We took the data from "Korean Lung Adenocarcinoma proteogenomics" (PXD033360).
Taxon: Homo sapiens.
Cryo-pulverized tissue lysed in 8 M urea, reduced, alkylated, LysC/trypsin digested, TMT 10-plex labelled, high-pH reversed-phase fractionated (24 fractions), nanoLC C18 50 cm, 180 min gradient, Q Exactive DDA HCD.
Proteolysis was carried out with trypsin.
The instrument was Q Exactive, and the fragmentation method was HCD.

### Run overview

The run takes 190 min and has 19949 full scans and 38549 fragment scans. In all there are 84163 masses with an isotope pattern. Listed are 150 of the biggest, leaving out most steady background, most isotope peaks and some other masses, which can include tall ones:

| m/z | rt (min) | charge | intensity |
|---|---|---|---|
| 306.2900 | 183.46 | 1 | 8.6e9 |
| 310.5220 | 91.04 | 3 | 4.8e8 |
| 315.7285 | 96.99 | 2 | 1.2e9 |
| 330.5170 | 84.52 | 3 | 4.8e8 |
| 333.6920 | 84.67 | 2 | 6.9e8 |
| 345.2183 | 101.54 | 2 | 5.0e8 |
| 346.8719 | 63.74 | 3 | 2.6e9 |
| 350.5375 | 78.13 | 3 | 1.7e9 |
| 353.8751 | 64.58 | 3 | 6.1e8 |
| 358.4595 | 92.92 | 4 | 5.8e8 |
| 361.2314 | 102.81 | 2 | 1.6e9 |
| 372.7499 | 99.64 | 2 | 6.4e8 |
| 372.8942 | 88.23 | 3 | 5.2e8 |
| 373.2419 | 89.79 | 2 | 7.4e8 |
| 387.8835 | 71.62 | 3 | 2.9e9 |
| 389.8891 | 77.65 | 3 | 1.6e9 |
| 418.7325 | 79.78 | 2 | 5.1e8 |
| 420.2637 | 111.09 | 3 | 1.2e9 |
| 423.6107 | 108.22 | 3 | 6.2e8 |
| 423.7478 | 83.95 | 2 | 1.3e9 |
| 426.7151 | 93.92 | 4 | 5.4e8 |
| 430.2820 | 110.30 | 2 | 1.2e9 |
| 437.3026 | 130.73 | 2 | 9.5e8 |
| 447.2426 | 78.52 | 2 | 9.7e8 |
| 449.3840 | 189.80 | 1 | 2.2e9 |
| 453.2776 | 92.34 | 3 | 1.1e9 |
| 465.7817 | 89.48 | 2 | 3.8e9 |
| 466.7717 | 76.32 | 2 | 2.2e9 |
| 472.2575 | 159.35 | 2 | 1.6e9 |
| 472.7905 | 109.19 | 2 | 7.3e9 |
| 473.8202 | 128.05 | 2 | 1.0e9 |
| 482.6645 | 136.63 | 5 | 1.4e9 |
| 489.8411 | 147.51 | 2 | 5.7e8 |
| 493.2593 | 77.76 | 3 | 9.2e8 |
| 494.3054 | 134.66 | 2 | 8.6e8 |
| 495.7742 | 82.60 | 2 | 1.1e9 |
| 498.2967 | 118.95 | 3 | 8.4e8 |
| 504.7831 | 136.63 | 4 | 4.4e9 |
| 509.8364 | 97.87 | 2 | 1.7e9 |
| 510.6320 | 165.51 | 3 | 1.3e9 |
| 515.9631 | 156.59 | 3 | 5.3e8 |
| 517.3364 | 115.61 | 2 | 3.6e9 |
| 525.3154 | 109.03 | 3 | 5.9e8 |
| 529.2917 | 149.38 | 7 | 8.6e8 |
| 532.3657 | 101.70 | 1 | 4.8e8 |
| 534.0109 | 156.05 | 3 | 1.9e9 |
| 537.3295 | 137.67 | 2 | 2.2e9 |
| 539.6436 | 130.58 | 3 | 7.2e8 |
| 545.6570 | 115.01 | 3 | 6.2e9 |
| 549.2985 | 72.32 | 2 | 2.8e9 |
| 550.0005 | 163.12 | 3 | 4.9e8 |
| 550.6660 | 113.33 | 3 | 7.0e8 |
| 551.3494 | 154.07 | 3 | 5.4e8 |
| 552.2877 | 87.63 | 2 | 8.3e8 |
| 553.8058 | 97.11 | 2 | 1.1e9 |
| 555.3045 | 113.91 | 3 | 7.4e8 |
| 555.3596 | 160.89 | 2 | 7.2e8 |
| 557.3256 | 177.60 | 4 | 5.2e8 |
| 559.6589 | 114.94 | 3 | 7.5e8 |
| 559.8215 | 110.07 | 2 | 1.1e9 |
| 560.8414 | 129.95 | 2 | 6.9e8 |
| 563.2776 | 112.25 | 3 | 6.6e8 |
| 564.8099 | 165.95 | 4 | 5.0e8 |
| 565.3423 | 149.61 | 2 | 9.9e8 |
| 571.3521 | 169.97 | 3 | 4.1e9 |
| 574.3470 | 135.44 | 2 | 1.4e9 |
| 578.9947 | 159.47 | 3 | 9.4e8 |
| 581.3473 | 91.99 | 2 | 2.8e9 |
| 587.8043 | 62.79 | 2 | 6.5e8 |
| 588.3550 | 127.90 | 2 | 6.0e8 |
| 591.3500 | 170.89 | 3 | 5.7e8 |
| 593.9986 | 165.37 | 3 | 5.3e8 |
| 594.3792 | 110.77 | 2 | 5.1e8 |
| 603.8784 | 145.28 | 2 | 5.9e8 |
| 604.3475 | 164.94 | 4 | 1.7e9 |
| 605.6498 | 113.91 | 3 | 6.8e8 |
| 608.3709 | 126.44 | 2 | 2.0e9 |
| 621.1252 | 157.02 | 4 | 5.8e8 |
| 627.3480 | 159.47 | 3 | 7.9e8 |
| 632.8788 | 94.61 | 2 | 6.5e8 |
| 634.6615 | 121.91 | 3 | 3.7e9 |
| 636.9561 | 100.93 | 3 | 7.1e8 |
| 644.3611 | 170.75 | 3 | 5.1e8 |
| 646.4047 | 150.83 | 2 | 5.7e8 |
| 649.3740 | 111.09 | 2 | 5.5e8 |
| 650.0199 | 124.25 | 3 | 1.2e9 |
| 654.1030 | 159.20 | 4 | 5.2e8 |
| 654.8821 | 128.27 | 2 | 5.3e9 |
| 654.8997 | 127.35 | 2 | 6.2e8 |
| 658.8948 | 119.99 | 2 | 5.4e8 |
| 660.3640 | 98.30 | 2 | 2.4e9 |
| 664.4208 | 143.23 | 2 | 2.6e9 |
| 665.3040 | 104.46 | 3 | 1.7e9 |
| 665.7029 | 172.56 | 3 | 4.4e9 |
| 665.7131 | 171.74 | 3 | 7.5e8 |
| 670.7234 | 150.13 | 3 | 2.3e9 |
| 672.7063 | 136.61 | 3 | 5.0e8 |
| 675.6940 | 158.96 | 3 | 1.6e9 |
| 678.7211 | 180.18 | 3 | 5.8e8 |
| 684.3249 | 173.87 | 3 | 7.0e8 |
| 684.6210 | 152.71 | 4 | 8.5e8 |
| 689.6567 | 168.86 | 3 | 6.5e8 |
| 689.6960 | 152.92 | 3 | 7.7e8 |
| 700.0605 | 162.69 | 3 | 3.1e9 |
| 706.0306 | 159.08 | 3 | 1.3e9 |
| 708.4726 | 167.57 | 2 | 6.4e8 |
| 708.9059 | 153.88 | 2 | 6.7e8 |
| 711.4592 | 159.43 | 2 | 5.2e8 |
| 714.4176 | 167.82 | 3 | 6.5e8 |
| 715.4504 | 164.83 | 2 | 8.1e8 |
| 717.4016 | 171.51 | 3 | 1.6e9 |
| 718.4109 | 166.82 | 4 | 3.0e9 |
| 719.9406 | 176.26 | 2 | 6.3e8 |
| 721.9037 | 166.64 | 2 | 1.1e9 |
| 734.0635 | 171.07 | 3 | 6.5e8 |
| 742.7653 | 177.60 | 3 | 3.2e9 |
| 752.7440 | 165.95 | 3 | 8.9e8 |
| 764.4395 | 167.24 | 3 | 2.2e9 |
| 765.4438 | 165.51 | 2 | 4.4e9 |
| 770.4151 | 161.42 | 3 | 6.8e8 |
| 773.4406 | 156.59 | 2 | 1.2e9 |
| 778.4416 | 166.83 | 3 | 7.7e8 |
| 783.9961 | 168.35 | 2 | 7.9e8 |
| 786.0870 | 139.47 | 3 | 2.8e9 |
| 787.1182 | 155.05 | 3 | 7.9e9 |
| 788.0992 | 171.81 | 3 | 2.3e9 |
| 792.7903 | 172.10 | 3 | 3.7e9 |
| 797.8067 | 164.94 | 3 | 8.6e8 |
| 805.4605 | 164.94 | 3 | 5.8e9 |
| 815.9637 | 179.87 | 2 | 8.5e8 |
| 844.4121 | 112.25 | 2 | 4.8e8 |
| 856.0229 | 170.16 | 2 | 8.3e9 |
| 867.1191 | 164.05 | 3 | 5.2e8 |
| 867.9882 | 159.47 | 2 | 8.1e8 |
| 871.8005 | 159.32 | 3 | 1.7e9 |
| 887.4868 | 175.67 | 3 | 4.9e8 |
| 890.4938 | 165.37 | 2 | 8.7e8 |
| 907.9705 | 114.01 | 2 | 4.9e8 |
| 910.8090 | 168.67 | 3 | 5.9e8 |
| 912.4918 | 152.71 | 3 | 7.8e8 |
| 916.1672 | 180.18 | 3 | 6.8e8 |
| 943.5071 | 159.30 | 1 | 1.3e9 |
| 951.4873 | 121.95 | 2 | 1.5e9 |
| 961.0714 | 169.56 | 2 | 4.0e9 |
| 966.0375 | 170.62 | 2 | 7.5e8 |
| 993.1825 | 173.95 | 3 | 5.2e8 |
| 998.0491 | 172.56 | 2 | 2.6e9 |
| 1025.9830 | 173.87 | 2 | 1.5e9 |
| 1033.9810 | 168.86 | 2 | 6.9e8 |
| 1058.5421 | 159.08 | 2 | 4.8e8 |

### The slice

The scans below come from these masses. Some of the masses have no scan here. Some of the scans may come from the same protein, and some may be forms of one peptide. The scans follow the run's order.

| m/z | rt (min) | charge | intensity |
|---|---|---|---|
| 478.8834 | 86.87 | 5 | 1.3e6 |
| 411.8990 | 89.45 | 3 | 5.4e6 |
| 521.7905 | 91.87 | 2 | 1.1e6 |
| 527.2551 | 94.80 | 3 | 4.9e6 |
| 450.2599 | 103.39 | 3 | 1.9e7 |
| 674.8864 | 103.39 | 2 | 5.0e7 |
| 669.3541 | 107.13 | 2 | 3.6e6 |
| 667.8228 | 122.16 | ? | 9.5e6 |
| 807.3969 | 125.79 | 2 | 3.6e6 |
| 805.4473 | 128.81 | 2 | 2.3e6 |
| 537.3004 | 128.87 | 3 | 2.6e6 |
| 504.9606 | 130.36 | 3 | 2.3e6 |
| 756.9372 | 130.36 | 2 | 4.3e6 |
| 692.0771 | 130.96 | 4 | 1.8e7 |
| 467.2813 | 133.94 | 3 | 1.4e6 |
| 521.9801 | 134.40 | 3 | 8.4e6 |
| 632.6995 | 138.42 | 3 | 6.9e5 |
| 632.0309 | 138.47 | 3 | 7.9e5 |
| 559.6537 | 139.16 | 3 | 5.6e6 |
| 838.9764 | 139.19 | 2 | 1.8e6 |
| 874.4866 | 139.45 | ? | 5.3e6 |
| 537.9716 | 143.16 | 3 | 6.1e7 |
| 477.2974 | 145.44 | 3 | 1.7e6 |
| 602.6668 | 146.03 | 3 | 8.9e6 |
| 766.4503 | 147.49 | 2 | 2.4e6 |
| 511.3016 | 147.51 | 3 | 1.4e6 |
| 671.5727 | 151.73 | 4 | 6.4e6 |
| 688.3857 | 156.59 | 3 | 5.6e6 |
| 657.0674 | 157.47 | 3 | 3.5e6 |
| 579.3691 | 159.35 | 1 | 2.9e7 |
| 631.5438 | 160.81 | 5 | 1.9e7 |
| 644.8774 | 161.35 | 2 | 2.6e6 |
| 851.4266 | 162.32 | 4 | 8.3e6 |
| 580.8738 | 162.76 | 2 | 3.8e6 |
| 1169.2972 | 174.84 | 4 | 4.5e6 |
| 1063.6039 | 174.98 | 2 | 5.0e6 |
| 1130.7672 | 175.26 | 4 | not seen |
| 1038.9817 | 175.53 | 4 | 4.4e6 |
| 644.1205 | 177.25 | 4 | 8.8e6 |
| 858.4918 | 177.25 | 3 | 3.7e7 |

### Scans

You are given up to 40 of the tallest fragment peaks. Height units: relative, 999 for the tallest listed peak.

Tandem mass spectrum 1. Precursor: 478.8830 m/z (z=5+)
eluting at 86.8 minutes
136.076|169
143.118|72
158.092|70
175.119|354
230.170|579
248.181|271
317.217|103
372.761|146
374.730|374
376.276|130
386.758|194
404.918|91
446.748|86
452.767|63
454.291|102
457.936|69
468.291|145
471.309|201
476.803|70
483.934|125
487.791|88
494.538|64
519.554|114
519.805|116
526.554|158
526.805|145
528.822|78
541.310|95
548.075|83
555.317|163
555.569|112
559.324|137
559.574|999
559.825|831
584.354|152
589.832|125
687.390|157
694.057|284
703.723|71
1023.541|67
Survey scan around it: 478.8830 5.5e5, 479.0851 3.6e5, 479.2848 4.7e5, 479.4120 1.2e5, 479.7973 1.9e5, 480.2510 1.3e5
ID: (tmt)-GK(tmt)GAYQDRDK(tmt)PAQIR
Estimated probability: 0.99
Protein: T-complex protein 1 subunit delta (CCT4, P50991)
Annotated peaks: {"136.076": "immonium Y", "158.092": "y1-NH3", "175.119": "y1", "230.170": "cleaved tag", "386.758": "b4^2", "404.918": "y8^3", "468.291": "b5^2", "471.309": "y6^2", "483.934": "b9^3", "528.822": "y7^2", "584.354": "y5", "589.832": "b7^2"}

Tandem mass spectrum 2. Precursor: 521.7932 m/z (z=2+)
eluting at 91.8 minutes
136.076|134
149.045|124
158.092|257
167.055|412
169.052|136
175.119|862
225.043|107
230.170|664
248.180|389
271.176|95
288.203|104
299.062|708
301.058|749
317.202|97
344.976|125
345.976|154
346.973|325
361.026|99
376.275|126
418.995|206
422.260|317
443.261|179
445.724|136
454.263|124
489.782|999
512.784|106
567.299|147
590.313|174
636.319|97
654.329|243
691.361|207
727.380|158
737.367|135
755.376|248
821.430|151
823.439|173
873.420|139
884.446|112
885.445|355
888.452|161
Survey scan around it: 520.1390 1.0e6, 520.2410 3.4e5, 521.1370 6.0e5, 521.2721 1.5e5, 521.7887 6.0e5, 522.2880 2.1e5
ID: (tmt)-SYSSTLR
Estimated probability: 0.90
Protein: Myotubularin-related protein 10 (MTMR10, Q9NXD2)
Annotated peaks: {"136.076": "immonium Y", "158.092": "y1-NH3", "175.119": "y1", "230.170": "cleaved tag", "271.176": "y2-NH3", "288.203": "y2", "317.202": "b1", "512.784": "parent-H2O^2", "567.299": "b3", "636.319": "b4-H2O", "654.329": "b4", "727.380": "a5", "737.367": "b5-H2O", "755.376": "b5"}

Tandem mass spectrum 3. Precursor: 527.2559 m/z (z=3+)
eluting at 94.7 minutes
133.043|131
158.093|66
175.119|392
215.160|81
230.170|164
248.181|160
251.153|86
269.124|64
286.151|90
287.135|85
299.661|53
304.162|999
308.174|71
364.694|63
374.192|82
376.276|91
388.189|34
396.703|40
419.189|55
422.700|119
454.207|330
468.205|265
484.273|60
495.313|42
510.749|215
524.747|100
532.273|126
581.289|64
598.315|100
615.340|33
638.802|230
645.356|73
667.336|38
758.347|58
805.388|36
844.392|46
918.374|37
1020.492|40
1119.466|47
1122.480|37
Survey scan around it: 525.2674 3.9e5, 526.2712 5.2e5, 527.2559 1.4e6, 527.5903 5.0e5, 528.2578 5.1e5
ID: (tmt)-RDNC(cam)C(cam)ILDER
Estimated probability: 0.99
Protein: Fibrinogen gamma chain (FGG, P02679)
Annotated peaks: {"133.043": "immonium C(cam)", "158.093": "y1-NH3", "175.119": "y1", "230.170": "cleaved tag", "251.153": "b2^2", "286.151": "y2-H2O", "287.135": "y2-NH3", "299.661": "b3-NH3^2", "304.162": "y2", "308.174": "b3^2", "388.189": "b4^2", "419.189": "y3", "468.205": "b5^2", "484.273": "b2-NH3", "524.747": "b6^2", "532.273": "y4", "581.289": "b7^2", "598.315": "b3-NH3", "615.340": "b3", "638.802": "b8^2", "645.356": "y5", "758.347": "b4-NH3", "805.388": "y6", "918.374": "b5-NH3"}

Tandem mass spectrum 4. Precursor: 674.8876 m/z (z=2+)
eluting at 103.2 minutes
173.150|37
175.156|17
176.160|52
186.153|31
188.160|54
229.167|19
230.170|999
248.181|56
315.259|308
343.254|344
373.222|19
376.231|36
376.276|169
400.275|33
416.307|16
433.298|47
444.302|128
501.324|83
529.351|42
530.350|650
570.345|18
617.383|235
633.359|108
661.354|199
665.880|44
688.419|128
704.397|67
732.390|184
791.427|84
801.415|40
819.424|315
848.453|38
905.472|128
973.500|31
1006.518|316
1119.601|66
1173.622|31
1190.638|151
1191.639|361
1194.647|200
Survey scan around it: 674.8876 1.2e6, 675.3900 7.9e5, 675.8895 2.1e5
ID: (tmt)-ITGC(cam)ASPGK(tmt)
Estimated probability: 0.99
Protein: T-complex protein 1 subunit delta (CCT4, P50991)
Annotated peaks: {"230.170": "cleaved tag", "315.259": "a1", "343.254": "b1", "376.276": "y1", "416.307": "a2", "433.298": "y2", "444.302": "b2", "501.324": "b3", "530.350": "y3", "617.383": "y4", "633.359": "a4", "661.354": "b4", "665.880": "parent-H2O^2", "688.419": "y5", "704.397": "a5", "732.390": "b5", "791.427": "a6", "801.415": "b6-H2O", "819.424": "b6", "848.453": "y6", "905.472": "y7", "973.500": "b8", "1006.518": "y8"}

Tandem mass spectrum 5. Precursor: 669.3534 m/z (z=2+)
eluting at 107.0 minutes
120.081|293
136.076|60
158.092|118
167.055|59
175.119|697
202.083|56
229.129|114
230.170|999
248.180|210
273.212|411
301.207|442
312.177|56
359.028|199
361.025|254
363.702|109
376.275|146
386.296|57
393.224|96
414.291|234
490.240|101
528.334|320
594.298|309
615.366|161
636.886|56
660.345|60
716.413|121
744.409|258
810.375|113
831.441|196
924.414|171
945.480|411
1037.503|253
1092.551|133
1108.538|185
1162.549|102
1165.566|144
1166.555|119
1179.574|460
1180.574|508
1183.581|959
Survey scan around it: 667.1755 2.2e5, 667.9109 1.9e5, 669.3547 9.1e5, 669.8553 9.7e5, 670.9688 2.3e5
ID: (tmt)-ALNSESNFAR
Estimated probability: 0.99
Protein: Citrate synthase, mitochondrial (CS, O75390)
Annotated peaks: {"120.081": "immonium F", "158.092": "y1-NH3", "175.119": "y1", "202.083": "int NS", "229.129": "y2-NH3", "230.170": "cleaved tag", "273.212": "a1", "301.207": "b1", "386.296": "a2", "393.224": "y3", "414.291": "b2", "490.240": "y4-NH3", "528.334": "b3", "594.298": "y5", "615.366": "b4", "660.345": "parent-H2O^2", "716.413": "a5", "744.409": "b5", "810.375": "y7", "831.441": "b6", "924.414": "y8", "945.480": "b7", "1037.503": "y9", "1092.551": "b8"}

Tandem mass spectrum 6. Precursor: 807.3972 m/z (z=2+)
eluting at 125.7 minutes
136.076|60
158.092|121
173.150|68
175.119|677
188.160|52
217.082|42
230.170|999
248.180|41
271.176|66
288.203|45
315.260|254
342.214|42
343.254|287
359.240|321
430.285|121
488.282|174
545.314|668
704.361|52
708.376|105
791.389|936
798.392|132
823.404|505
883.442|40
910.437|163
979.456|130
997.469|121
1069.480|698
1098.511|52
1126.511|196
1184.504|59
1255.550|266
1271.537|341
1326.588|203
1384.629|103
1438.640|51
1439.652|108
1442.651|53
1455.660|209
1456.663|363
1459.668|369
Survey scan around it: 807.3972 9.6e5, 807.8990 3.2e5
ID: (tmt)-LSDYDSSEEAIR
Estimated probability: 0.99
Protein: Superkiller complex protein 3 (SKIC3, Q6PGP7)
Annotated peaks: {"136.076": "immonium Y", "158.092": "y1-NH3", "175.119": "y1", "217.082": "int SE", "230.170": "cleaved tag", "271.176": "y2-NH3", "288.203": "y2", "315.260": "a1", "342.214": "y3-NH3", "343.254": "b1", "359.240": "y3", "430.285": "b2", "488.282": "y4", "545.314": "b3", "704.361": "y6", "708.376": "b4", "791.389": "y7", "798.392": "parent-H2O^2", "823.404": "b5", "910.437": "b6", "979.456": "b7-H2O", "997.469": "b7", "1069.480": "y9", "1098.511": "a8", "1126.511": "b8", "1184.504": "y10", "1255.550": "b9", "1271.537": "y11", "1326.588": "b10"}

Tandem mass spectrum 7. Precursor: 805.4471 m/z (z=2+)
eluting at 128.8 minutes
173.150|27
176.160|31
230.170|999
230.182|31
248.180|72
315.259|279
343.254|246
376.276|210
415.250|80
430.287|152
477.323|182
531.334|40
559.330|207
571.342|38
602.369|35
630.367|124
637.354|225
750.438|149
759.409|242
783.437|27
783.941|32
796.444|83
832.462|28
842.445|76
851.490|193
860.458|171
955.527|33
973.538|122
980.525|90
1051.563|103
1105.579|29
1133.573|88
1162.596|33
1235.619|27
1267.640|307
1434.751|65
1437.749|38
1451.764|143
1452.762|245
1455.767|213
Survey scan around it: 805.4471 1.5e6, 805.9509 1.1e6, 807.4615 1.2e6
ID: (tmt)-ISEAETLC(cam)TK(tmt)
Estimated probability: 0.99
Protein: Superkiller complex protein 3 (SKIC3, Q6PGP7)
Annotated peaks: {"230.170": "cleaved tag", "315.259": "a1", "343.254": "b1", "376.276": "y1", "430.287": "b2", "477.323": "y2", "531.334": "a3", "559.330": "b3", "602.369": "a4", "630.367": "b4", "637.354": "y3", "750.438": "y4", "759.409": "b5", "796.444": "parent-H2O^2", "832.462": "a6", "842.445": "b6-H2O", "851.490": "y5", "860.458": "b6", "955.527": "b7-H2O", "973.538": "b7", "980.525": "y6", "1051.563": "y7", "1105.579": "a8", "1133.573": "b8", "1162.596": "y8-H2O", "1267.640": "y9"}

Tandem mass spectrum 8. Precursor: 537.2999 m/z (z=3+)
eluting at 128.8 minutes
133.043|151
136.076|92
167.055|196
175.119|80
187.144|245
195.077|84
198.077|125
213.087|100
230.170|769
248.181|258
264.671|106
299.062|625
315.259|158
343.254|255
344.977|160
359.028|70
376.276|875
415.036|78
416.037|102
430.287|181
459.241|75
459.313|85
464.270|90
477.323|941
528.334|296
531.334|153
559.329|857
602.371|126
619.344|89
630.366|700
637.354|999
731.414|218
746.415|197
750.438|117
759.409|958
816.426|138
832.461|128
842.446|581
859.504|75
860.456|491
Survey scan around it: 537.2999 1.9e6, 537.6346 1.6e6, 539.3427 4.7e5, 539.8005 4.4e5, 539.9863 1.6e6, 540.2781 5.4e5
The same neutral mass as scan 7, in a different charge state and at about the same time. Recurring here: scan 7's b3, b4, b5, b6, y1, y2, y3 and y4.
ID: (tmt)-ISEAETLC(cam)TK(tmt)
Estimated probability: 0.99
Protein: Superkiller complex protein 3 (SKIC3, Q6PGP7)
Annotated peaks: {"133.043": "immonium C(cam)", "230.170": "cleaved tag", "315.259": "a1", "343.254": "b1", "376.276": "y1", "430.287": "b2", "459.313": "y2-H2O", "477.323": "y2", "531.334": "a3", "559.329": "b3", "602.371": "a4", "619.344": "y3-H2O", "630.366": "b4", "637.354": "y3", "731.414": "a5", "750.438": "y4", "759.409": "b5", "832.461": "a6", "842.446": "b6-H2O", "860.456": "b6"}

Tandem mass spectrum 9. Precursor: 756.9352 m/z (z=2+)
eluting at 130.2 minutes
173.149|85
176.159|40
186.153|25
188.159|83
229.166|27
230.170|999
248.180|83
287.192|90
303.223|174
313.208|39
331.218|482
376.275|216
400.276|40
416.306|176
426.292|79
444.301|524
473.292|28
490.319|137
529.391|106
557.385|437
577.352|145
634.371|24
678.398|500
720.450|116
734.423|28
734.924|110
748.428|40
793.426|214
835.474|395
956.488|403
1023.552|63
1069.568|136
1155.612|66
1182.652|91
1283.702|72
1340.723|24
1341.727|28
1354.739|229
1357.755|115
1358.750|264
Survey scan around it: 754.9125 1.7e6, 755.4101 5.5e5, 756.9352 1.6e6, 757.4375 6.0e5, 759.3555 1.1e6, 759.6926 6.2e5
ID: (tmt)-TLIYDTSNK(tmt)
Estimated probability: 0.99
Protein: Immunoglobulin lambda variable 7-46 (IGLV7-46, A0A075B6I9)
Annotated peaks: {"230.170": "cleaved tag", "303.223": "a1", "331.218": "b1", "376.275": "y1", "416.306": "a2", "426.292": "b2-H2O", "444.301": "b2", "473.292": "y2-NH3", "490.319": "y2", "529.391": "a3", "557.385": "b3", "577.352": "y3", "678.398": "y4", "720.450": "b4", "748.428": "parent-NH3^2", "793.426": "y5", "835.474": "b5", "956.488": "y6", "1023.552": "b7", "1069.568": "y7", "1182.652": "y8"}

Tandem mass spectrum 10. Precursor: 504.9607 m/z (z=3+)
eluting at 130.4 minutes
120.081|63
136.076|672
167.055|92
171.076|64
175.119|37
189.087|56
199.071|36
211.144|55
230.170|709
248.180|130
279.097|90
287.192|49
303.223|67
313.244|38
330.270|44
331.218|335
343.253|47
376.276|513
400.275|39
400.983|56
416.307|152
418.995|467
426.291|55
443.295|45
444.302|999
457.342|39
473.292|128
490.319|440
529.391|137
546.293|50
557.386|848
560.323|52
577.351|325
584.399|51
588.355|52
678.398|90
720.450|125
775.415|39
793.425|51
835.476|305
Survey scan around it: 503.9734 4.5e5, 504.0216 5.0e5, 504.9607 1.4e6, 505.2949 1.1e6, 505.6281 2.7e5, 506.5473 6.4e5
Same neutral mass as scan 9, in a different charge state and at about the same time. Shared peaks include scan 9's b3, b4, b5, y1, y2, y3, y4 and y5.
ID: (tmt)-TLIYDTSNK(tmt)
Estimated probability: 0.99
Protein: Immunoglobulin lambda variable 7-46 (IGLV7-46, A0A075B6I9)
Annotated peaks: {"136.076": "immonium Y", "171.076": "int TS-H2O", "189.087": "int TS", "230.170": "cleaved tag", "279.097": "int YD", "303.223": "a1", "331.218": "b1", "376.276": "y1", "416.307": "a2", "426.291": "b2-H2O", "444.302": "b2", "473.292": "y2-NH3", "490.319": "y2", "529.391": "a3", "557.386": "b3", "560.323": "y3-NH3", "577.351": "y3", "678.398": "y4", "720.450": "b4", "775.415": "y5-H2O", "793.425": "y5", "835.476": "b5"}

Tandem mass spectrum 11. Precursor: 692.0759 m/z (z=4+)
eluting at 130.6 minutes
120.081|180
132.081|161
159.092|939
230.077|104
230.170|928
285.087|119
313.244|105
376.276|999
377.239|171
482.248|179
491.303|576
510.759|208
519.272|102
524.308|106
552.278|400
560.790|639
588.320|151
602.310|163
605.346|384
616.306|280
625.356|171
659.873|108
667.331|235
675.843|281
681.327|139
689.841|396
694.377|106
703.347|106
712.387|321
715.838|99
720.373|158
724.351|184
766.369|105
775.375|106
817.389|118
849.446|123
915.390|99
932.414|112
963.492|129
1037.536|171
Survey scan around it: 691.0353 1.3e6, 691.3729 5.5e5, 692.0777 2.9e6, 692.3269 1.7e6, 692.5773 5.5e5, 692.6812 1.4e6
ID: (tmt)-FFTSHNGM(ox)QFSTWDNDNDK(tmt)
Estimated probability: 0.90
Protein: Fibrinogen gamma chain (FGG, P02679)
Annotated peaks: {"120.081": "immonium F", "159.092": "immonium W", "230.077": "int DN", "230.170": "cleaved tag", "376.276": "y1", "377.239": "b1", "482.248": "b6^2", "491.303": "y2", "510.759": "b7^2", "524.308": "b2", "588.320": "y3-NH3", "605.346": "y3", "625.356": "b3", "694.377": "b4-H2O", "703.347": "y4-NH3", "712.387": "b4", "720.373": "y4", "817.389": "y5-NH3", "849.446": "b5", "932.414": "y6-NH3", "963.492": "b6"}

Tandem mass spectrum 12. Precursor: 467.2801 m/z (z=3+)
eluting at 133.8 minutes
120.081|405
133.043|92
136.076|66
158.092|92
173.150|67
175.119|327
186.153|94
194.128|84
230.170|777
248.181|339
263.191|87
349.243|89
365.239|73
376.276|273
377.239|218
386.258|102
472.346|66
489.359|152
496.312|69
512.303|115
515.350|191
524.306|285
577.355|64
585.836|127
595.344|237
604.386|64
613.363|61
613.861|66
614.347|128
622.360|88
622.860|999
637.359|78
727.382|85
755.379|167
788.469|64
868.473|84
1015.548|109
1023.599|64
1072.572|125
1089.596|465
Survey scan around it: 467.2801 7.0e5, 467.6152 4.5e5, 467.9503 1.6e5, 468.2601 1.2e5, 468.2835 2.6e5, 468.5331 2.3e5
ID: (tmt)-FFAC(cam)IK(tmt)R
Estimated probability: 0.99
Protein: Metalloproteinase inhibitor 2 (TIMP2, P16035)
Annotated peaks: {"120.081": "immonium F", "133.043": "immonium C(cam)", "158.092": "y1-NH3", "175.119": "y1", "230.170": "cleaved tag", "349.243": "a1", "377.239": "b1", "496.312": "a2", "512.303": "y6^2", "515.350": "y2-NH3", "524.306": "b2", "595.344": "b3", "613.363": "b6^2", "613.861": "b6^2+i", "727.382": "a4", "755.379": "b4", "788.469": "y4-NH3", "1023.599": "y6"}

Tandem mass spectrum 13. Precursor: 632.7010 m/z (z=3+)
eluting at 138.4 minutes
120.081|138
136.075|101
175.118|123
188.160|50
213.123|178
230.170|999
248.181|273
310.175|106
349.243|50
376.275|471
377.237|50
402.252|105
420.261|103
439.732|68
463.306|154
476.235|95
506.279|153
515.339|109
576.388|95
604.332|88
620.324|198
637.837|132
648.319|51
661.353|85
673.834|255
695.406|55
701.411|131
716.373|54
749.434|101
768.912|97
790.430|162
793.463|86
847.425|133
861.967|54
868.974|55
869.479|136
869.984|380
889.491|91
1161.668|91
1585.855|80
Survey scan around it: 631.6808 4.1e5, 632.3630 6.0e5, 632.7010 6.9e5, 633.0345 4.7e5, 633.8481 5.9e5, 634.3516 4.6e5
ID: (tmt)-FENLGVSSLGERK(tmt) isolated at M+2
Estimated probability: 0.99
Protein: Deoxynucleoside triphosphate triphosphohydrolase SAMHD1 (SAMHD1, Q9Y3Z3)
Annotated peaks: {"120.081": "immonium F", "230.170": "cleaved tag", "349.243": "a1", "376.275": "y1", "377.237": "b1", "506.279": "b2", "620.324": "b3", "701.411": "y4-NH3", "716.373": "b4-NH3", "790.430": "b5", "889.491": "b6", "1161.668": "y9"}

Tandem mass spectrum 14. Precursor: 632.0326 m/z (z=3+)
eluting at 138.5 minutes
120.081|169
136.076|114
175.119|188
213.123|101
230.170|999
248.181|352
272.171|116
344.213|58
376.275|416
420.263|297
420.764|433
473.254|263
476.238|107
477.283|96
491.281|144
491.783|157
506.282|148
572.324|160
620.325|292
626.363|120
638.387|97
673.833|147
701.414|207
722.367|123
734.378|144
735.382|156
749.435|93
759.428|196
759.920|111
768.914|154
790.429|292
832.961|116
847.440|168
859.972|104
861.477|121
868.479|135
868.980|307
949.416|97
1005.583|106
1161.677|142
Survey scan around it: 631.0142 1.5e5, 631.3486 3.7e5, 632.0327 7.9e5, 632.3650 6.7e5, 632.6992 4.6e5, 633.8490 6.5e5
ID: (tmt)-FENLGVSSLGERK(tmt)
Estimated probability: 0.99
Protein: Deoxynucleoside triphosphate triphosphohydrolase SAMHD1 (SAMHD1, Q9Y3Z3)
Annotated peaks: {"120.081": "immonium F", "230.170": "cleaved tag", "376.275": "y1", "506.282": "b2", "620.325": "b3", "701.414": "y4-NH3", "759.428": "y12^2", "790.429": "b5", "1005.583": "y7", "1161.677": "y9"}

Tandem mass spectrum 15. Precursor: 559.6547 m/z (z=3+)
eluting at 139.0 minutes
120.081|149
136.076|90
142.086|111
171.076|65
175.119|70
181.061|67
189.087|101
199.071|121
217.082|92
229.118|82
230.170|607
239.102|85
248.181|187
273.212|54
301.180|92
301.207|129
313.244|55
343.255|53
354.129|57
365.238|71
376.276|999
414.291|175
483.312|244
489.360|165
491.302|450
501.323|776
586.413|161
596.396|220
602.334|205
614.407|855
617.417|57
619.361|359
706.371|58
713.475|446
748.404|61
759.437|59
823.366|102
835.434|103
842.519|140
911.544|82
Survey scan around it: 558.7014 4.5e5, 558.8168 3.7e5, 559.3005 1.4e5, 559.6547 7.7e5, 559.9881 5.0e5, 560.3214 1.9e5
ID: (tmt)-ALSIVESEQDK(tmt)
Estimated probability: 0.99
Protein: Superkiller complex protein 3 (SKIC3, Q6PGP7)
Annotated peaks: {"189.087": "int ES-CO", "199.071": "int ES-H2O", "217.082": "int ES", "229.118": "int VE", "230.170": "cleaved tag", "273.212": "a1", "301.180": "y3-H2O^2", "301.207": "b1", "376.276": "y1", "414.291": "b2", "483.312": "b3-H2O", "491.302": "y2", "501.323": "b3", "586.413": "a4", "596.396": "b4-H2O", "602.334": "y3-NH3", "614.407": "b4", "619.361": "y3", "713.475": "b5", "748.404": "y4", "835.434": "y5", "842.519": "b6", "911.544": "b7-H2O"}

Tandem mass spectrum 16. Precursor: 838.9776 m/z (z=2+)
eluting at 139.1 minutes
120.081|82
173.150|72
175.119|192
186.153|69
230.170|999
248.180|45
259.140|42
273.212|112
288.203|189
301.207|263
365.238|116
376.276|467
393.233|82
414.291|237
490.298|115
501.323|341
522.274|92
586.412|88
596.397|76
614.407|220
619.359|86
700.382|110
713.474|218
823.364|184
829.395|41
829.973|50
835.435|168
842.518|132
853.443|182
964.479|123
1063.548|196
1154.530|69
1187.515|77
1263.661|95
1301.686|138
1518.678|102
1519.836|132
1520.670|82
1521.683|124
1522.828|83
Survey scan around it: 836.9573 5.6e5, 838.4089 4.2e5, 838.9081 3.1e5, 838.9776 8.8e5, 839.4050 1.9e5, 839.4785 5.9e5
The same neutral mass as scan 15, in a different charge state and at about the same time. The peaks in common include scan 15's b2, b3, b4, b5, b6, y1, y3 and y5.
ID: (tmt)-ALSIVESEQDK(tmt)
Estimated probability: 0.99
Protein: Superkiller complex protein 3 (SKIC3, Q6PGP7)
Annotated peaks: {"230.170": "cleaved tag", "273.212": "a1", "301.207": "b1", "376.276": "y1", "414.291": "b2", "501.323": "b3", "586.412": "a4", "596.397": "b4-H2O", "614.407": "b4", "619.359": "y3", "713.474": "b5", "829.973": "parent-H2O^2", "835.435": "y5", "842.518": "b6", "964.479": "y6", "1063.548": "y7", "1263.661": "y9", "1301.686": "b10"}

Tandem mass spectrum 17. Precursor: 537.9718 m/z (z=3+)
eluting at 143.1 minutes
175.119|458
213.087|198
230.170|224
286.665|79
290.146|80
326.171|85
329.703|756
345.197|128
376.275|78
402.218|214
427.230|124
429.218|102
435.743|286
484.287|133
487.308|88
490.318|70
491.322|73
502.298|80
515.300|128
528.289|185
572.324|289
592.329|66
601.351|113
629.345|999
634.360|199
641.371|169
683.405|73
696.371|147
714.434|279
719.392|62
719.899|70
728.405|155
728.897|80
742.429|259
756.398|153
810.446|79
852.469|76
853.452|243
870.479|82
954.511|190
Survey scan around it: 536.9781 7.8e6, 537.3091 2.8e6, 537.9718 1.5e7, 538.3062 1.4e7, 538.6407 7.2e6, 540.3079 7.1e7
ID: (tmt)-DGLGGLPDIVRDR
Estimated probability: 0.99
Protein: Ubiquitin carboxyl-terminal hydrolase 5 (USP5, P45974)
Annotated peaks: {"175.119": "y1", "213.087": "int PD", "230.170": "cleaved tag", "290.146": "y2", "326.171": "int LPD", "329.703": "y5^2", "345.197": "b1", "402.218": "b2", "427.230": "y7-NH3^2", "429.218": "y3-NH3", "435.743": "y7^2", "484.287": "int DIVR", "487.308": "a3", "515.300": "b3", "528.289": "y4-NH3", "572.324": "b4", "601.351": "a5", "629.345": "b5", "634.360": "y12^2", "641.371": "y5-NH3", "696.371": "int PDIVRD", "714.434": "a6", "719.392": "b12^2", "719.899": "b12^2+i", "742.429": "b6", "756.398": "y6-NH3", "852.469": "y7-H2O", "853.452": "y7-NH3", "870.479": "y7", "954.511": "b8"}

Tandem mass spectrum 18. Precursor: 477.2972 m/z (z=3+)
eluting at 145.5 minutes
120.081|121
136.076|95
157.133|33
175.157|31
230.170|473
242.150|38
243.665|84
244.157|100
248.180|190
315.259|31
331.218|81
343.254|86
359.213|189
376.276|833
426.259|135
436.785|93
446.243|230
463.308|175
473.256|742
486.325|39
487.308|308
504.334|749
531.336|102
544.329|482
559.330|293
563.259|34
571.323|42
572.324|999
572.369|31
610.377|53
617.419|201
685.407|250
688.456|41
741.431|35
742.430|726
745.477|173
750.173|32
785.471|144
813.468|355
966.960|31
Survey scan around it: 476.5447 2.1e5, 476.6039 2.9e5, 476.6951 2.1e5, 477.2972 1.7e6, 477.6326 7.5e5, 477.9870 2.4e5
ID: (tmt)-ENVLGALQK(tmt)
Estimated probability: 0.99
Protein: LisH domain-containing protein ARMC9 (ARMC9, Q7Z3E5)
Annotated peaks: {"230.170": "cleaved tag", "242.150": "int LQ", "244.157": "y2-NH3^2", "331.218": "a1", "359.213": "b1", "376.276": "y1", "473.256": "b2", "486.325": "y2-H2O", "487.308": "y2-NH3", "504.334": "y2", "544.329": "a3", "572.324": "b3", "617.419": "y3", "685.407": "b4", "688.456": "y4", "742.430": "b5", "745.477": "y5", "785.471": "a6", "813.468": "b6"}

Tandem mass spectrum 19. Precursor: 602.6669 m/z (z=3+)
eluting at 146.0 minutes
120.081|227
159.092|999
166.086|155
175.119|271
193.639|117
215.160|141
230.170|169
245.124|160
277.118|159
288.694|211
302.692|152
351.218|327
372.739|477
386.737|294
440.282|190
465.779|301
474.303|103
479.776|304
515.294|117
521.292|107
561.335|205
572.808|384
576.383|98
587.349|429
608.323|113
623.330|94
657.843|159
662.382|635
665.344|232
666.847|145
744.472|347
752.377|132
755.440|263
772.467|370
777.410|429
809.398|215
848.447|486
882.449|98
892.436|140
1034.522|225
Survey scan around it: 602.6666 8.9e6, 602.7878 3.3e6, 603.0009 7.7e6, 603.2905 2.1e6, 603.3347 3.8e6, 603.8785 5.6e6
ID: (tmt)-RAFPAWADTSVLSR
Estimated probability: 0.99
Protein: Methylmalonate-semialdehyde/malonate-semialdehyde dehydrogenase [acylating], mitochondrial (ALDH6A1, Q02252)
Annotated peaks: {"120.081": "immonium F", "159.092": "immonium W", "175.119": "y1", "193.639": "b1^2", "230.170": "cleaved tag", "245.124": "y2-NH3", "302.692": "b3^2", "351.218": "b4^2", "386.737": "b5^2", "440.282": "b2-NH3", "474.303": "y4", "479.776": "b6^2", "515.294": "b7^2", "561.335": "y5", "572.808": "b8^2", "576.383": "a3", "587.349": "b3-NH3", "623.330": "b9^2", "657.843": "b10-H2O^2", "662.382": "y6", "666.847": "b10^2", "744.472": "a5", "755.440": "b5-NH3", "772.467": "b5", "777.410": "y7", "848.447": "y8", "1034.522": "y9"}

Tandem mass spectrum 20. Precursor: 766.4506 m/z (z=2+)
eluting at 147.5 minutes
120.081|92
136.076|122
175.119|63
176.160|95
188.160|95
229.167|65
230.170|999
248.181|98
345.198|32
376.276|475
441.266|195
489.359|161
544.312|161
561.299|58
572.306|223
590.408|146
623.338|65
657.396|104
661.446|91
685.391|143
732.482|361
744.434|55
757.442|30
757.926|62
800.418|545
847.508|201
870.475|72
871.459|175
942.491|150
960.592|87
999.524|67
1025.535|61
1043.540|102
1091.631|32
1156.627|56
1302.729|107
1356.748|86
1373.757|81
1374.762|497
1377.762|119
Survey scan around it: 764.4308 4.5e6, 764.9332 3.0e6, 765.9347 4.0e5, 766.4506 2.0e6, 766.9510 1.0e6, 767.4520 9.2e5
ID: (tmt)-PNMIDAATLK(tmt)
Estimated probability: 0.99
Protein: Fibrinogen gamma chain (FGG, P02679)
Annotated peaks: {"230.170": "cleaved tag", "376.276": "y1", "441.266": "b2", "489.359": "y2", "544.312": "a3", "572.306": "b3", "590.408": "y3", "657.396": "a4", "661.446": "y4", "685.391": "b4", "732.482": "y5", "757.442": "parent-H2O^2", "800.418": "b5", "847.508": "y6", "871.459": "b6", "942.491": "b7", "960.592": "y7", "1025.535": "b8-H2O", "1043.540": "b8", "1091.631": "y8", "1156.627": "b9"}

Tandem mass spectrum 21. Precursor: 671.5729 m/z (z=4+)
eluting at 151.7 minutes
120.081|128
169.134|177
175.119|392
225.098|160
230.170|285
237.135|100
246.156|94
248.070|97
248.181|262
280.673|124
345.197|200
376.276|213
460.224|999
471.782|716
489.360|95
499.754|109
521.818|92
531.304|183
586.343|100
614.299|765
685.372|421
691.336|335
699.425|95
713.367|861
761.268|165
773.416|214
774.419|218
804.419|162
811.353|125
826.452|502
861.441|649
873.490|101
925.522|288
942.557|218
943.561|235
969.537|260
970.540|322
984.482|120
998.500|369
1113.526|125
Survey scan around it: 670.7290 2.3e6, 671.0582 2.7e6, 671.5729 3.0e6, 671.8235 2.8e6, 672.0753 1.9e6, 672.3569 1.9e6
ID: (tmt)-DDPGVLVHSC(cam)NFDHGLC(cam)GWIR
Estimated probability: 0.99
Protein: Nephronectin (NPNT, Q6UXI9)
Annotated peaks: {"120.081": "immonium F", "175.119": "y1", "225.098": "int HS", "230.170": "cleaved tag", "237.135": "int VH", "248.070": "int SC(cam)", "345.197": "b1", "460.224": "b2", "499.754": "y8^2", "531.304": "y4", "614.299": "b4", "685.372": "a5", "691.336": "y5", "713.367": "b5", "804.419": "y6", "811.353": "y13^2", "826.452": "b6", "861.441": "y7", "925.522": "b7", "998.500": "y8", "1113.526": "y9"}

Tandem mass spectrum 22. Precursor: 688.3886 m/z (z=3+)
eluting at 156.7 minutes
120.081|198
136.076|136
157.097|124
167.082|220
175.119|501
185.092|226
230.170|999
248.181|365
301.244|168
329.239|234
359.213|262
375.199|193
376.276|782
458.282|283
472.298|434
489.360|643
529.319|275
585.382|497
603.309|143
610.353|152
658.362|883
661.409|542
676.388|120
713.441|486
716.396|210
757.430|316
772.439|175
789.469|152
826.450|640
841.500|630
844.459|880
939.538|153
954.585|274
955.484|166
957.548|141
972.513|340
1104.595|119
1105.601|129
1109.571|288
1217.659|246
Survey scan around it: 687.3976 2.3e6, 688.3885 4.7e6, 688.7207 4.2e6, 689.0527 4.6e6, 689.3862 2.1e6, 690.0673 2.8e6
ID: (tmt)-EILQQLHQQLVEAER
Estimated probability: 0.99
Protein: LisH domain-containing protein ARMC9 (ARMC9, Q7Z3E5)
Annotated peaks: {"175.119": "y1", "230.170": "cleaved tag", "359.213": "b1", "375.199": "y3", "472.298": "b2", "585.382": "b3", "603.309": "y5", "610.353": "b8^2", "713.441": "b4", "716.396": "y6", "826.450": "y7-H2O", "841.500": "b5", "844.459": "y7", "954.585": "b6", "955.484": "y8-NH3", "972.513": "y8", "1109.571": "y9"}

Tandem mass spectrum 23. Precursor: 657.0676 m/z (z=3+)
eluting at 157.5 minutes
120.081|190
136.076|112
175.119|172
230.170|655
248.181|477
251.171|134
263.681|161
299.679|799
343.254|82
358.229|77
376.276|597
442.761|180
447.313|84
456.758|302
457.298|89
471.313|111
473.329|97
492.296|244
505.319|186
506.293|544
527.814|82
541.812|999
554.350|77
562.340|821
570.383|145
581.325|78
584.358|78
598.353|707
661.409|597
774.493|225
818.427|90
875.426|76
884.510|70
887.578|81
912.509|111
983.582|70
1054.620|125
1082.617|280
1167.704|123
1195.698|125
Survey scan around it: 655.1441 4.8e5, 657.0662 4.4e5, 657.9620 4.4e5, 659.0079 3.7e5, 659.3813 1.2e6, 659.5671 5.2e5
ID: (tmt)-RPN(deam)GVSAVALLVGEK(tmt)
Estimated probability: 0.98
Protein: Splicing factor C9orf78 (C9orf78, Q9NZ63)
Annotated peaks: {"230.170": "cleaved tag", "299.679": "b3^2", "376.276": "y1", "456.758": "b7^2", "505.319": "y2", "506.293": "b8^2", "541.812": "b9^2", "562.340": "y3", "581.325": "b3-NH3", "598.353": "b3", "661.409": "y4", "774.493": "y5", "884.510": "a7", "887.578": "y6", "912.509": "b7", "1054.620": "a9", "1082.617": "b9", "1167.704": "a10", "1195.698": "b10"}

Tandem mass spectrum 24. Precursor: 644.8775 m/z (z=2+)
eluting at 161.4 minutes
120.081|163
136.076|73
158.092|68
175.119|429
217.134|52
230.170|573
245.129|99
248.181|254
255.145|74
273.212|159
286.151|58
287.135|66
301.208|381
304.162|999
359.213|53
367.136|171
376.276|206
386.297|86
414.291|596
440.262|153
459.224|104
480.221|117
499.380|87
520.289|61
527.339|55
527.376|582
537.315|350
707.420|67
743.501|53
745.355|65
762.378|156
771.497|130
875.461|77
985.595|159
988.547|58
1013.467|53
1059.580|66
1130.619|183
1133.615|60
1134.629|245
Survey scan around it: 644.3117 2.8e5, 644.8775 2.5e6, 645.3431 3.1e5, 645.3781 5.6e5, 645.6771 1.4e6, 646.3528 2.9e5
ID: (tmt)-ALLPFVDER
Estimated probability: 0.99
Protein: 5'-3' exoribonuclease 2 (XRN2, Q9H0D6)
Annotated peaks: {"120.081": "immonium F", "158.092": "y1-NH3", "175.119": "y1", "217.134": "int PF-CO", "230.170": "cleaved tag", "245.129": "int PF", "273.212": "a1", "286.151": "y2-H2O", "287.135": "y2-NH3", "301.208": "b1", "304.162": "y2", "386.297": "a2", "414.291": "b2", "459.224": "int PFVD", "499.380": "a3", "527.376": "b3", "743.501": "a5", "745.355": "y6-NH3", "762.378": "y6", "771.497": "b5", "875.461": "y7", "985.595": "b7", "988.547": "y8"}

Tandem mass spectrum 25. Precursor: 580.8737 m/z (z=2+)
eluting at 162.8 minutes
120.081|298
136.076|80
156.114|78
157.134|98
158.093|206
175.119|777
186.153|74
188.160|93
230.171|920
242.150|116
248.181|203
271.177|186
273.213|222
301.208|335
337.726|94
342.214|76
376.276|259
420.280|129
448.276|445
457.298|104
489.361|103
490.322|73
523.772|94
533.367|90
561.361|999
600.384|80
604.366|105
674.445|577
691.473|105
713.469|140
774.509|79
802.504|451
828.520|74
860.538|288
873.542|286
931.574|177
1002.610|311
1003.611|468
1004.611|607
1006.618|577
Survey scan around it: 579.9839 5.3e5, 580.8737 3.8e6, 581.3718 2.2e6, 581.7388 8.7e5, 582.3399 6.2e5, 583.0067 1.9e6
ID: (tmt)-AFLLQALR
Estimated probability: 0.99
Protein: LisH domain-containing protein ARMC9 (ARMC9, Q7Z3E5)
Annotated peaks: {"120.081": "immonium F", "158.093": "y1-NH3", "175.119": "y1", "230.171": "cleaved tag", "242.150": "int LQ", "271.177": "y2-NH3", "273.213": "a1", "301.208": "b1", "342.214": "y3-NH3", "420.280": "a2", "448.276": "b2", "533.367": "a3", "561.361": "b3", "600.384": "y5", "674.445": "b4", "713.469": "y6", "774.509": "a5", "802.504": "b5", "860.538": "y7", "873.542": "b6"}

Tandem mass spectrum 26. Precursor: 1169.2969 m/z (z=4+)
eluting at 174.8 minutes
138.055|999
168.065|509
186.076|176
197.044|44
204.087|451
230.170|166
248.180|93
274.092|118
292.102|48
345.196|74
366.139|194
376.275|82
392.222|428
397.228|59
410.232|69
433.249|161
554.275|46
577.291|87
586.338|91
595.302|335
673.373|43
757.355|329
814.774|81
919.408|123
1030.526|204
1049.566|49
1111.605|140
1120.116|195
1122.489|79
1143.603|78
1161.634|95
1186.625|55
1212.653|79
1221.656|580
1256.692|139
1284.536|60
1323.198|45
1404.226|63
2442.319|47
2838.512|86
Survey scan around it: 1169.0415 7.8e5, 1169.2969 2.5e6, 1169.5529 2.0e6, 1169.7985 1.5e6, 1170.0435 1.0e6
ID: (tmt)-DLQSLEDILHQVENK(tmt) carrying about 2434 Da of N-glycan of unsettled composition, taking the precursor as the M+1 isotope peak
Estimated probability: 0.90
Protein: Fibrinogen gamma chain (FGG, P02679)
Annotated peaks: {"138.055": "ox HexNAc fragment", "168.065": "ox HexNAc-2H2O", "186.076": "ox HexNAc-H2O", "204.087": "ox HexNAc", "230.170": "cleaved tag", "274.092": "ox NeuAc-H2O", "292.102": "ox NeuAc", "345.196": "b1", "366.139": "ox HexHexNAc", "376.275": "y1", "586.338": "b3", "673.373": "b4", "814.774": "Y1^3", "1030.526": "b7", "1120.116": "Y0^2", "1143.603": "b8", "1221.656": "Y1^2", "1256.692": "b9", "1323.198": "Y2^2", "1404.226": "Y3^2", "2442.319": "Y1"}

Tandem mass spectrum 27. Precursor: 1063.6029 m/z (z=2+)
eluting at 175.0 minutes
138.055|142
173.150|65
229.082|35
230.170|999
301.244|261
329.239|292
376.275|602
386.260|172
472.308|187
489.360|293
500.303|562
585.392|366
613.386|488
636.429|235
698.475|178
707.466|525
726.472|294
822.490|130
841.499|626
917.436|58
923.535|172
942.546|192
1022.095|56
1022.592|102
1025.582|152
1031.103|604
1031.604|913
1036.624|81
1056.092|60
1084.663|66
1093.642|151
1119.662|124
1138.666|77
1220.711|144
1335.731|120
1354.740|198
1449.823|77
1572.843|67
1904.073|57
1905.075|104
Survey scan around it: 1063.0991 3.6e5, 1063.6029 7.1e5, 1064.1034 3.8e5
ID: (tmt)-VGNIIDTM(ox)ITDAFLK(tmt) isolated at M+1
Estimated probability: 0.99
Protein: Deoxynucleoside triphosphate triphosphohydrolase SAMHD1 (SAMHD1, Q9Y3Z3)
Annotated peaks: {"230.170": "cleaved tag", "301.244": "a1", "329.239": "b1", "376.275": "y1", "386.260": "b2", "472.308": "a3", "489.360": "y2", "500.303": "b3", "585.392": "a4", "613.386": "b4", "636.429": "y3", "698.475": "a5", "707.466": "y4", "726.472": "b5", "822.490": "y5", "841.499": "b6", "923.535": "y6", "942.546": "b7", "1025.582": "b8-CH4SO", "1031.103": "parent-CH4SO^2", "1031.604": "parent-CH4SO^2+i", "1036.624": "y7", "1119.662": "y8-CH4SO", "1138.666": "b9-CH4SO", "1220.711": "y9-CH4SO", "1335.731": "y10-CH4SO", "1354.740": "b11-CH4SO", "1572.843": "b13-CH4SO"}

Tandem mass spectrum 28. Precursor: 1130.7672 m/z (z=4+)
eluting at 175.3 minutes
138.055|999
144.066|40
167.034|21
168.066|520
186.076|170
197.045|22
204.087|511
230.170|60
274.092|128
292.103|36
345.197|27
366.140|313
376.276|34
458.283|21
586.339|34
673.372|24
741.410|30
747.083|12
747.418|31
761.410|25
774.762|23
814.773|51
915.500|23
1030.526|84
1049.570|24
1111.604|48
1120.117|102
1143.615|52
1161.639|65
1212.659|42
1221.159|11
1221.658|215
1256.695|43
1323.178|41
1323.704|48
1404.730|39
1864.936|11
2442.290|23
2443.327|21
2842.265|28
ID: (tmt)-DLQSLEDILHQVEN(HexNAc5Hex6NeuAc1)K(tmt) isolated at M+2
Estimated probability: 0.90
Protein: Fibrinogen gamma chain (FGG, P02679)
Annotated peaks: {"138.055": "ox HexNAc fragment", "144.066": "ox HexNAc fragment", "168.066": "ox HexNAc-2H2O", "186.076": "ox HexNAc-H2O", "204.087": "ox HexNAc", "230.170": "cleaved tag", "274.092": "ox NeuAc-H2O", "292.103": "ox NeuAc", "345.197": "b1", "366.140": "ox HexHexNAc", "376.276": "y1", "458.283": "b2", "586.339": "b3", "673.372": "b4", "747.083": "Y0^3", "747.418": "Y0^3+i", "761.410": "b11^2", "814.773": "Y1^3", "915.500": "b6", "1030.526": "b7", "1120.117": "Y0^2", "1143.615": "b8", "1221.658": "Y1^2", "1256.695": "b9"}

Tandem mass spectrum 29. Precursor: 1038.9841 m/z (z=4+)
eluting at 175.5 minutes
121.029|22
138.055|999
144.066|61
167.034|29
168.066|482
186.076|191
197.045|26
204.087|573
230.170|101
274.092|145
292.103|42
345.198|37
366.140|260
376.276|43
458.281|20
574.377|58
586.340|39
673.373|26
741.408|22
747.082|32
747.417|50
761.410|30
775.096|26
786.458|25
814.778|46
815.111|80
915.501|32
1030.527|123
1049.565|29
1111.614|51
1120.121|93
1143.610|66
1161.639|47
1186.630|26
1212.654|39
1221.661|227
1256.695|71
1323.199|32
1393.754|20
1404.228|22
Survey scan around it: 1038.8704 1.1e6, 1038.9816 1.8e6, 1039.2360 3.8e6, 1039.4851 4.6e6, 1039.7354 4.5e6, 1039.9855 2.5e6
ID: (tmt)-DLQSLEDILHQVEN(HexNAc4Hex5NeuAc1)K(tmt)
Estimated probability: 0.90
Protein: Fibrinogen gamma chain (FGG, P02679)
Annotated peaks: {"138.055": "ox HexNAc fragment", "144.066": "ox HexNAc fragment", "168.066": "ox HexNAc-2H2O", "186.076": "ox HexNAc-H2O", "204.087": "ox HexNAc", "230.170": "cleaved tag", "274.092": "ox NeuAc-H2O", "292.103": "ox NeuAc", "345.198": "b1", "366.140": "ox HexHexNAc", "376.276": "y1", "458.281": "b2", "586.340": "b3", "673.373": "b4", "747.082": "Y0^3", "747.417": "Y0^3+i", "761.410": "b11^2", "786.458": "b5", "814.778": "Y1^3", "815.111": "Y1^3+i", "915.501": "b6", "1030.527": "b7", "1120.121": "Y0^2", "1143.610": "b8", "1221.661": "Y1^2", "1256.695": "b9", "1323.199": "Y2^2", "1393.754": "b10", "1404.228": "Y3^2"}

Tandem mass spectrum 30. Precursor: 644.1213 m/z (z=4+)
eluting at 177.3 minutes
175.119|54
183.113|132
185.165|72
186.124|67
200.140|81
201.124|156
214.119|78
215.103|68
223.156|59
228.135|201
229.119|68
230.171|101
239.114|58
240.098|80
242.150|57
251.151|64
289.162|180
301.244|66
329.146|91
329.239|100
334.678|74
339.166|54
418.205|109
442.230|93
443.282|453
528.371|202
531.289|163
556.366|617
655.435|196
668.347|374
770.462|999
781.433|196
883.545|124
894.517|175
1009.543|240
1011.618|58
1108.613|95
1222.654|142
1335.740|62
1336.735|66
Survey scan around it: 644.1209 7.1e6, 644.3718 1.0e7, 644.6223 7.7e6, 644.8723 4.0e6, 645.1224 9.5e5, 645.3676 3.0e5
ID: (tmt)-VNIVDLQQVINVDLIHIENR
Estimated probability: 0.99
Protein: E3 UFM1-protein ligase 1 (UFL1, O94874)
Annotated peaks: {"175.119": "y1", "186.124": "int NV-CO", "200.140": "int NI-CO", "201.124": "int DL-CO", "214.119": "int NV", "215.103": "int VD", "223.156": "int IH-CO", "228.135": "int NI", "229.119": "int DL", "230.171": "cleaved tag", "242.150": "int LQ", "251.151": "int IH", "289.162": "y2", "301.244": "a1", "329.146": "int NVD", "329.239": "b1", "334.678": "y5^2", "418.205": "y3", "442.230": "int NIVD", "443.282": "b2", "528.371": "a3", "531.289": "y4", "556.366": "b3", "655.435": "b4", "668.347": "y5", "770.462": "b5", "781.433": "y6", "883.545": "b6", "894.517": "y7", "1009.543": "y8", "1108.613": "y9", "1222.654": "y10", "1335.740": "y11", "1336.735": "y11+i"}

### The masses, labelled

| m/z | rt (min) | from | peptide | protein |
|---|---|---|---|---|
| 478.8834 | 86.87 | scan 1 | (tmt)-GK(tmt)GAYQDRDK(tmt)PAQIR | CCT4 |
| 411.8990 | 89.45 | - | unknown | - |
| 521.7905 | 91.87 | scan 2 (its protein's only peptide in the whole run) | (tmt)-SYSSTLR | MTMR10 (rests on one peptide) |
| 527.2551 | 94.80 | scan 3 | (tmt)-RDNC(cam)C(cam)ILDER | FGG |
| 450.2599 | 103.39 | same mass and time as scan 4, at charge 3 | (tmt)-ITGC(cam)ASPGK(tmt) | CCT4 |
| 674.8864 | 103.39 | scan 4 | (tmt)-ITGC(cam)ASPGK(tmt) | CCT4 |
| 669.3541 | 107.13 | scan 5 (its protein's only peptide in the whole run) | (tmt)-ALNSESNFAR | CS (rests on one peptide) |
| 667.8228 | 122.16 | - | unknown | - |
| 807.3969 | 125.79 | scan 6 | (tmt)-LSDYDSSEEAIR | SKIC3 |
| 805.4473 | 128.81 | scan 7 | (tmt)-ISEAETLC(cam)TK(tmt) | SKIC3 |
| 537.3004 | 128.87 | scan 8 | (tmt)-ISEAETLC(cam)TK(tmt) | SKIC3 |
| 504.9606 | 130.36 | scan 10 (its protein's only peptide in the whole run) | (tmt)-TLIYDTSNK(tmt) | IGLV7-46 (rests on one peptide) |
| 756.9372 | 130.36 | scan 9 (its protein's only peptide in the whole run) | (tmt)-TLIYDTSNK(tmt) | IGLV7-46 (rests on one peptide) |
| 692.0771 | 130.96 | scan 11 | (tmt)-FFTSHNGM(ox)QFSTWDNDNDK(tmt) | FGG |
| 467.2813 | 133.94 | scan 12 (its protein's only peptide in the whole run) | (tmt)-FFAC(cam)IK(tmt)R | TIMP2 (rests on one peptide) |
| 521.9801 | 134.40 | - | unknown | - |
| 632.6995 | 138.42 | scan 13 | (tmt)-FENLGVSSLGERK(tmt) isolated at M+2 | SAMHD1 |
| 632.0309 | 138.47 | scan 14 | (tmt)-FENLGVSSLGERK(tmt) | SAMHD1 |
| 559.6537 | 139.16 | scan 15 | (tmt)-ALSIVESEQDK(tmt) | SKIC3 |
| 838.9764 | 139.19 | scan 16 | (tmt)-ALSIVESEQDK(tmt) | SKIC3 |
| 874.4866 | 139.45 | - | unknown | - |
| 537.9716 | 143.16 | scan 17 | (tmt)-DGLGGLPDIVRDR | USP5 |
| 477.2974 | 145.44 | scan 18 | (tmt)-ENVLGALQK(tmt) | ARMC9 |
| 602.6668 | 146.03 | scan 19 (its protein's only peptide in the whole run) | (tmt)-RAFPAWADTSVLSR | ALDH6A1 (rests on one peptide) |
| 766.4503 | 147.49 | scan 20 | (tmt)-PNMIDAATLK(tmt) | FGG |
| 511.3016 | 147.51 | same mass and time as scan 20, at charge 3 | (tmt)-PNMIDAATLK(tmt) | FGG |
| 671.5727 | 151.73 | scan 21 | (tmt)-DDPGVLVHSC(cam)NFDHGLC(cam)GWIR | NPNT |
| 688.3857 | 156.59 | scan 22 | (tmt)-EILQQLHQQLVEAER | ARMC9 |
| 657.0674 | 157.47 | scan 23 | (tmt)-RPN(deam)GVSAVALLVGEK(tmt) | C9orf78 |
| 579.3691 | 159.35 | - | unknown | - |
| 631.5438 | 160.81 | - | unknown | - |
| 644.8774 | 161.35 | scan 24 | (tmt)-ALLPFVDER | XRN2 |
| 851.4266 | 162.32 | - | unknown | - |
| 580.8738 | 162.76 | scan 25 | (tmt)-AFLLQALR | ARMC9 |
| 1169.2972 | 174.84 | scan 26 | (tmt)-DLQSLEDILHQVENK(tmt) with an N-glycan of about 2434 Da, composition not settled, taking the precursor as the M+1 isotope peak | FGG |
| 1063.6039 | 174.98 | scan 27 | (tmt)-VGNIIDTM(ox)ITDAFLK(tmt) isolated at M+1 | SAMHD1 |
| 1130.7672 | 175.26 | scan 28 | (tmt)-DLQSLEDILHQVEN(HexNAc5Hex6NeuAc1)K(tmt) isolated at M+2 | FGG |
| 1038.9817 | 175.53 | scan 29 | (tmt)-DLQSLEDILHQVEN(HexNAc4Hex5NeuAc1)K(tmt) | FGG |
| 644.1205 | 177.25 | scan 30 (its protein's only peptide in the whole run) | (tmt)-VNIVDLQQVINVDLIHIENR | UFL1 (rests on one peptide) |
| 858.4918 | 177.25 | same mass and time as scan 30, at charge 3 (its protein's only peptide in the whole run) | (tmt)-VNIVDLQQVINVDLIHIENR | UFL1 (rests on one peptide) |

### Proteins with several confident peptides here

- Scans 1 and 4: 2 peptides of T-complex protein 1 subunit delta (CCT4, P50991). These scans cover residues 20-34 and 376-384 of its 539 residues.
- Scans 3, 11, 20, 26, 28 and 29: 4 peptides of Fibrinogen gamma chain (FGG, P02679). These scans cover residues 31-40, 65-79, 102-111 and 329-347 of its 453 residues.
- Scans 6, 7, 8, 15 and 16: 3 peptides of Superkiller complex protein 3 (SKIC3, Q6PGP7). These scans cover residues 363-374, 1077-1087 and 1342-1351 of its 1564 residues.
- Scans 13, 14 and 27: 2 peptides of Deoxynucleoside triphosphate triphosphohydrolase SAMHD1 (SAMHD1, Q9Y3Z3). These scans cover residues 86-98 and 378-392 of its 626 residues.
- Scans 18, 22 and 25: 3 peptides of LisH domain-containing protein ARMC9 (ARMC9, Q7Z3E5). These scans cover residues 208-222, 334-341 and 433-441 of its 818 residues.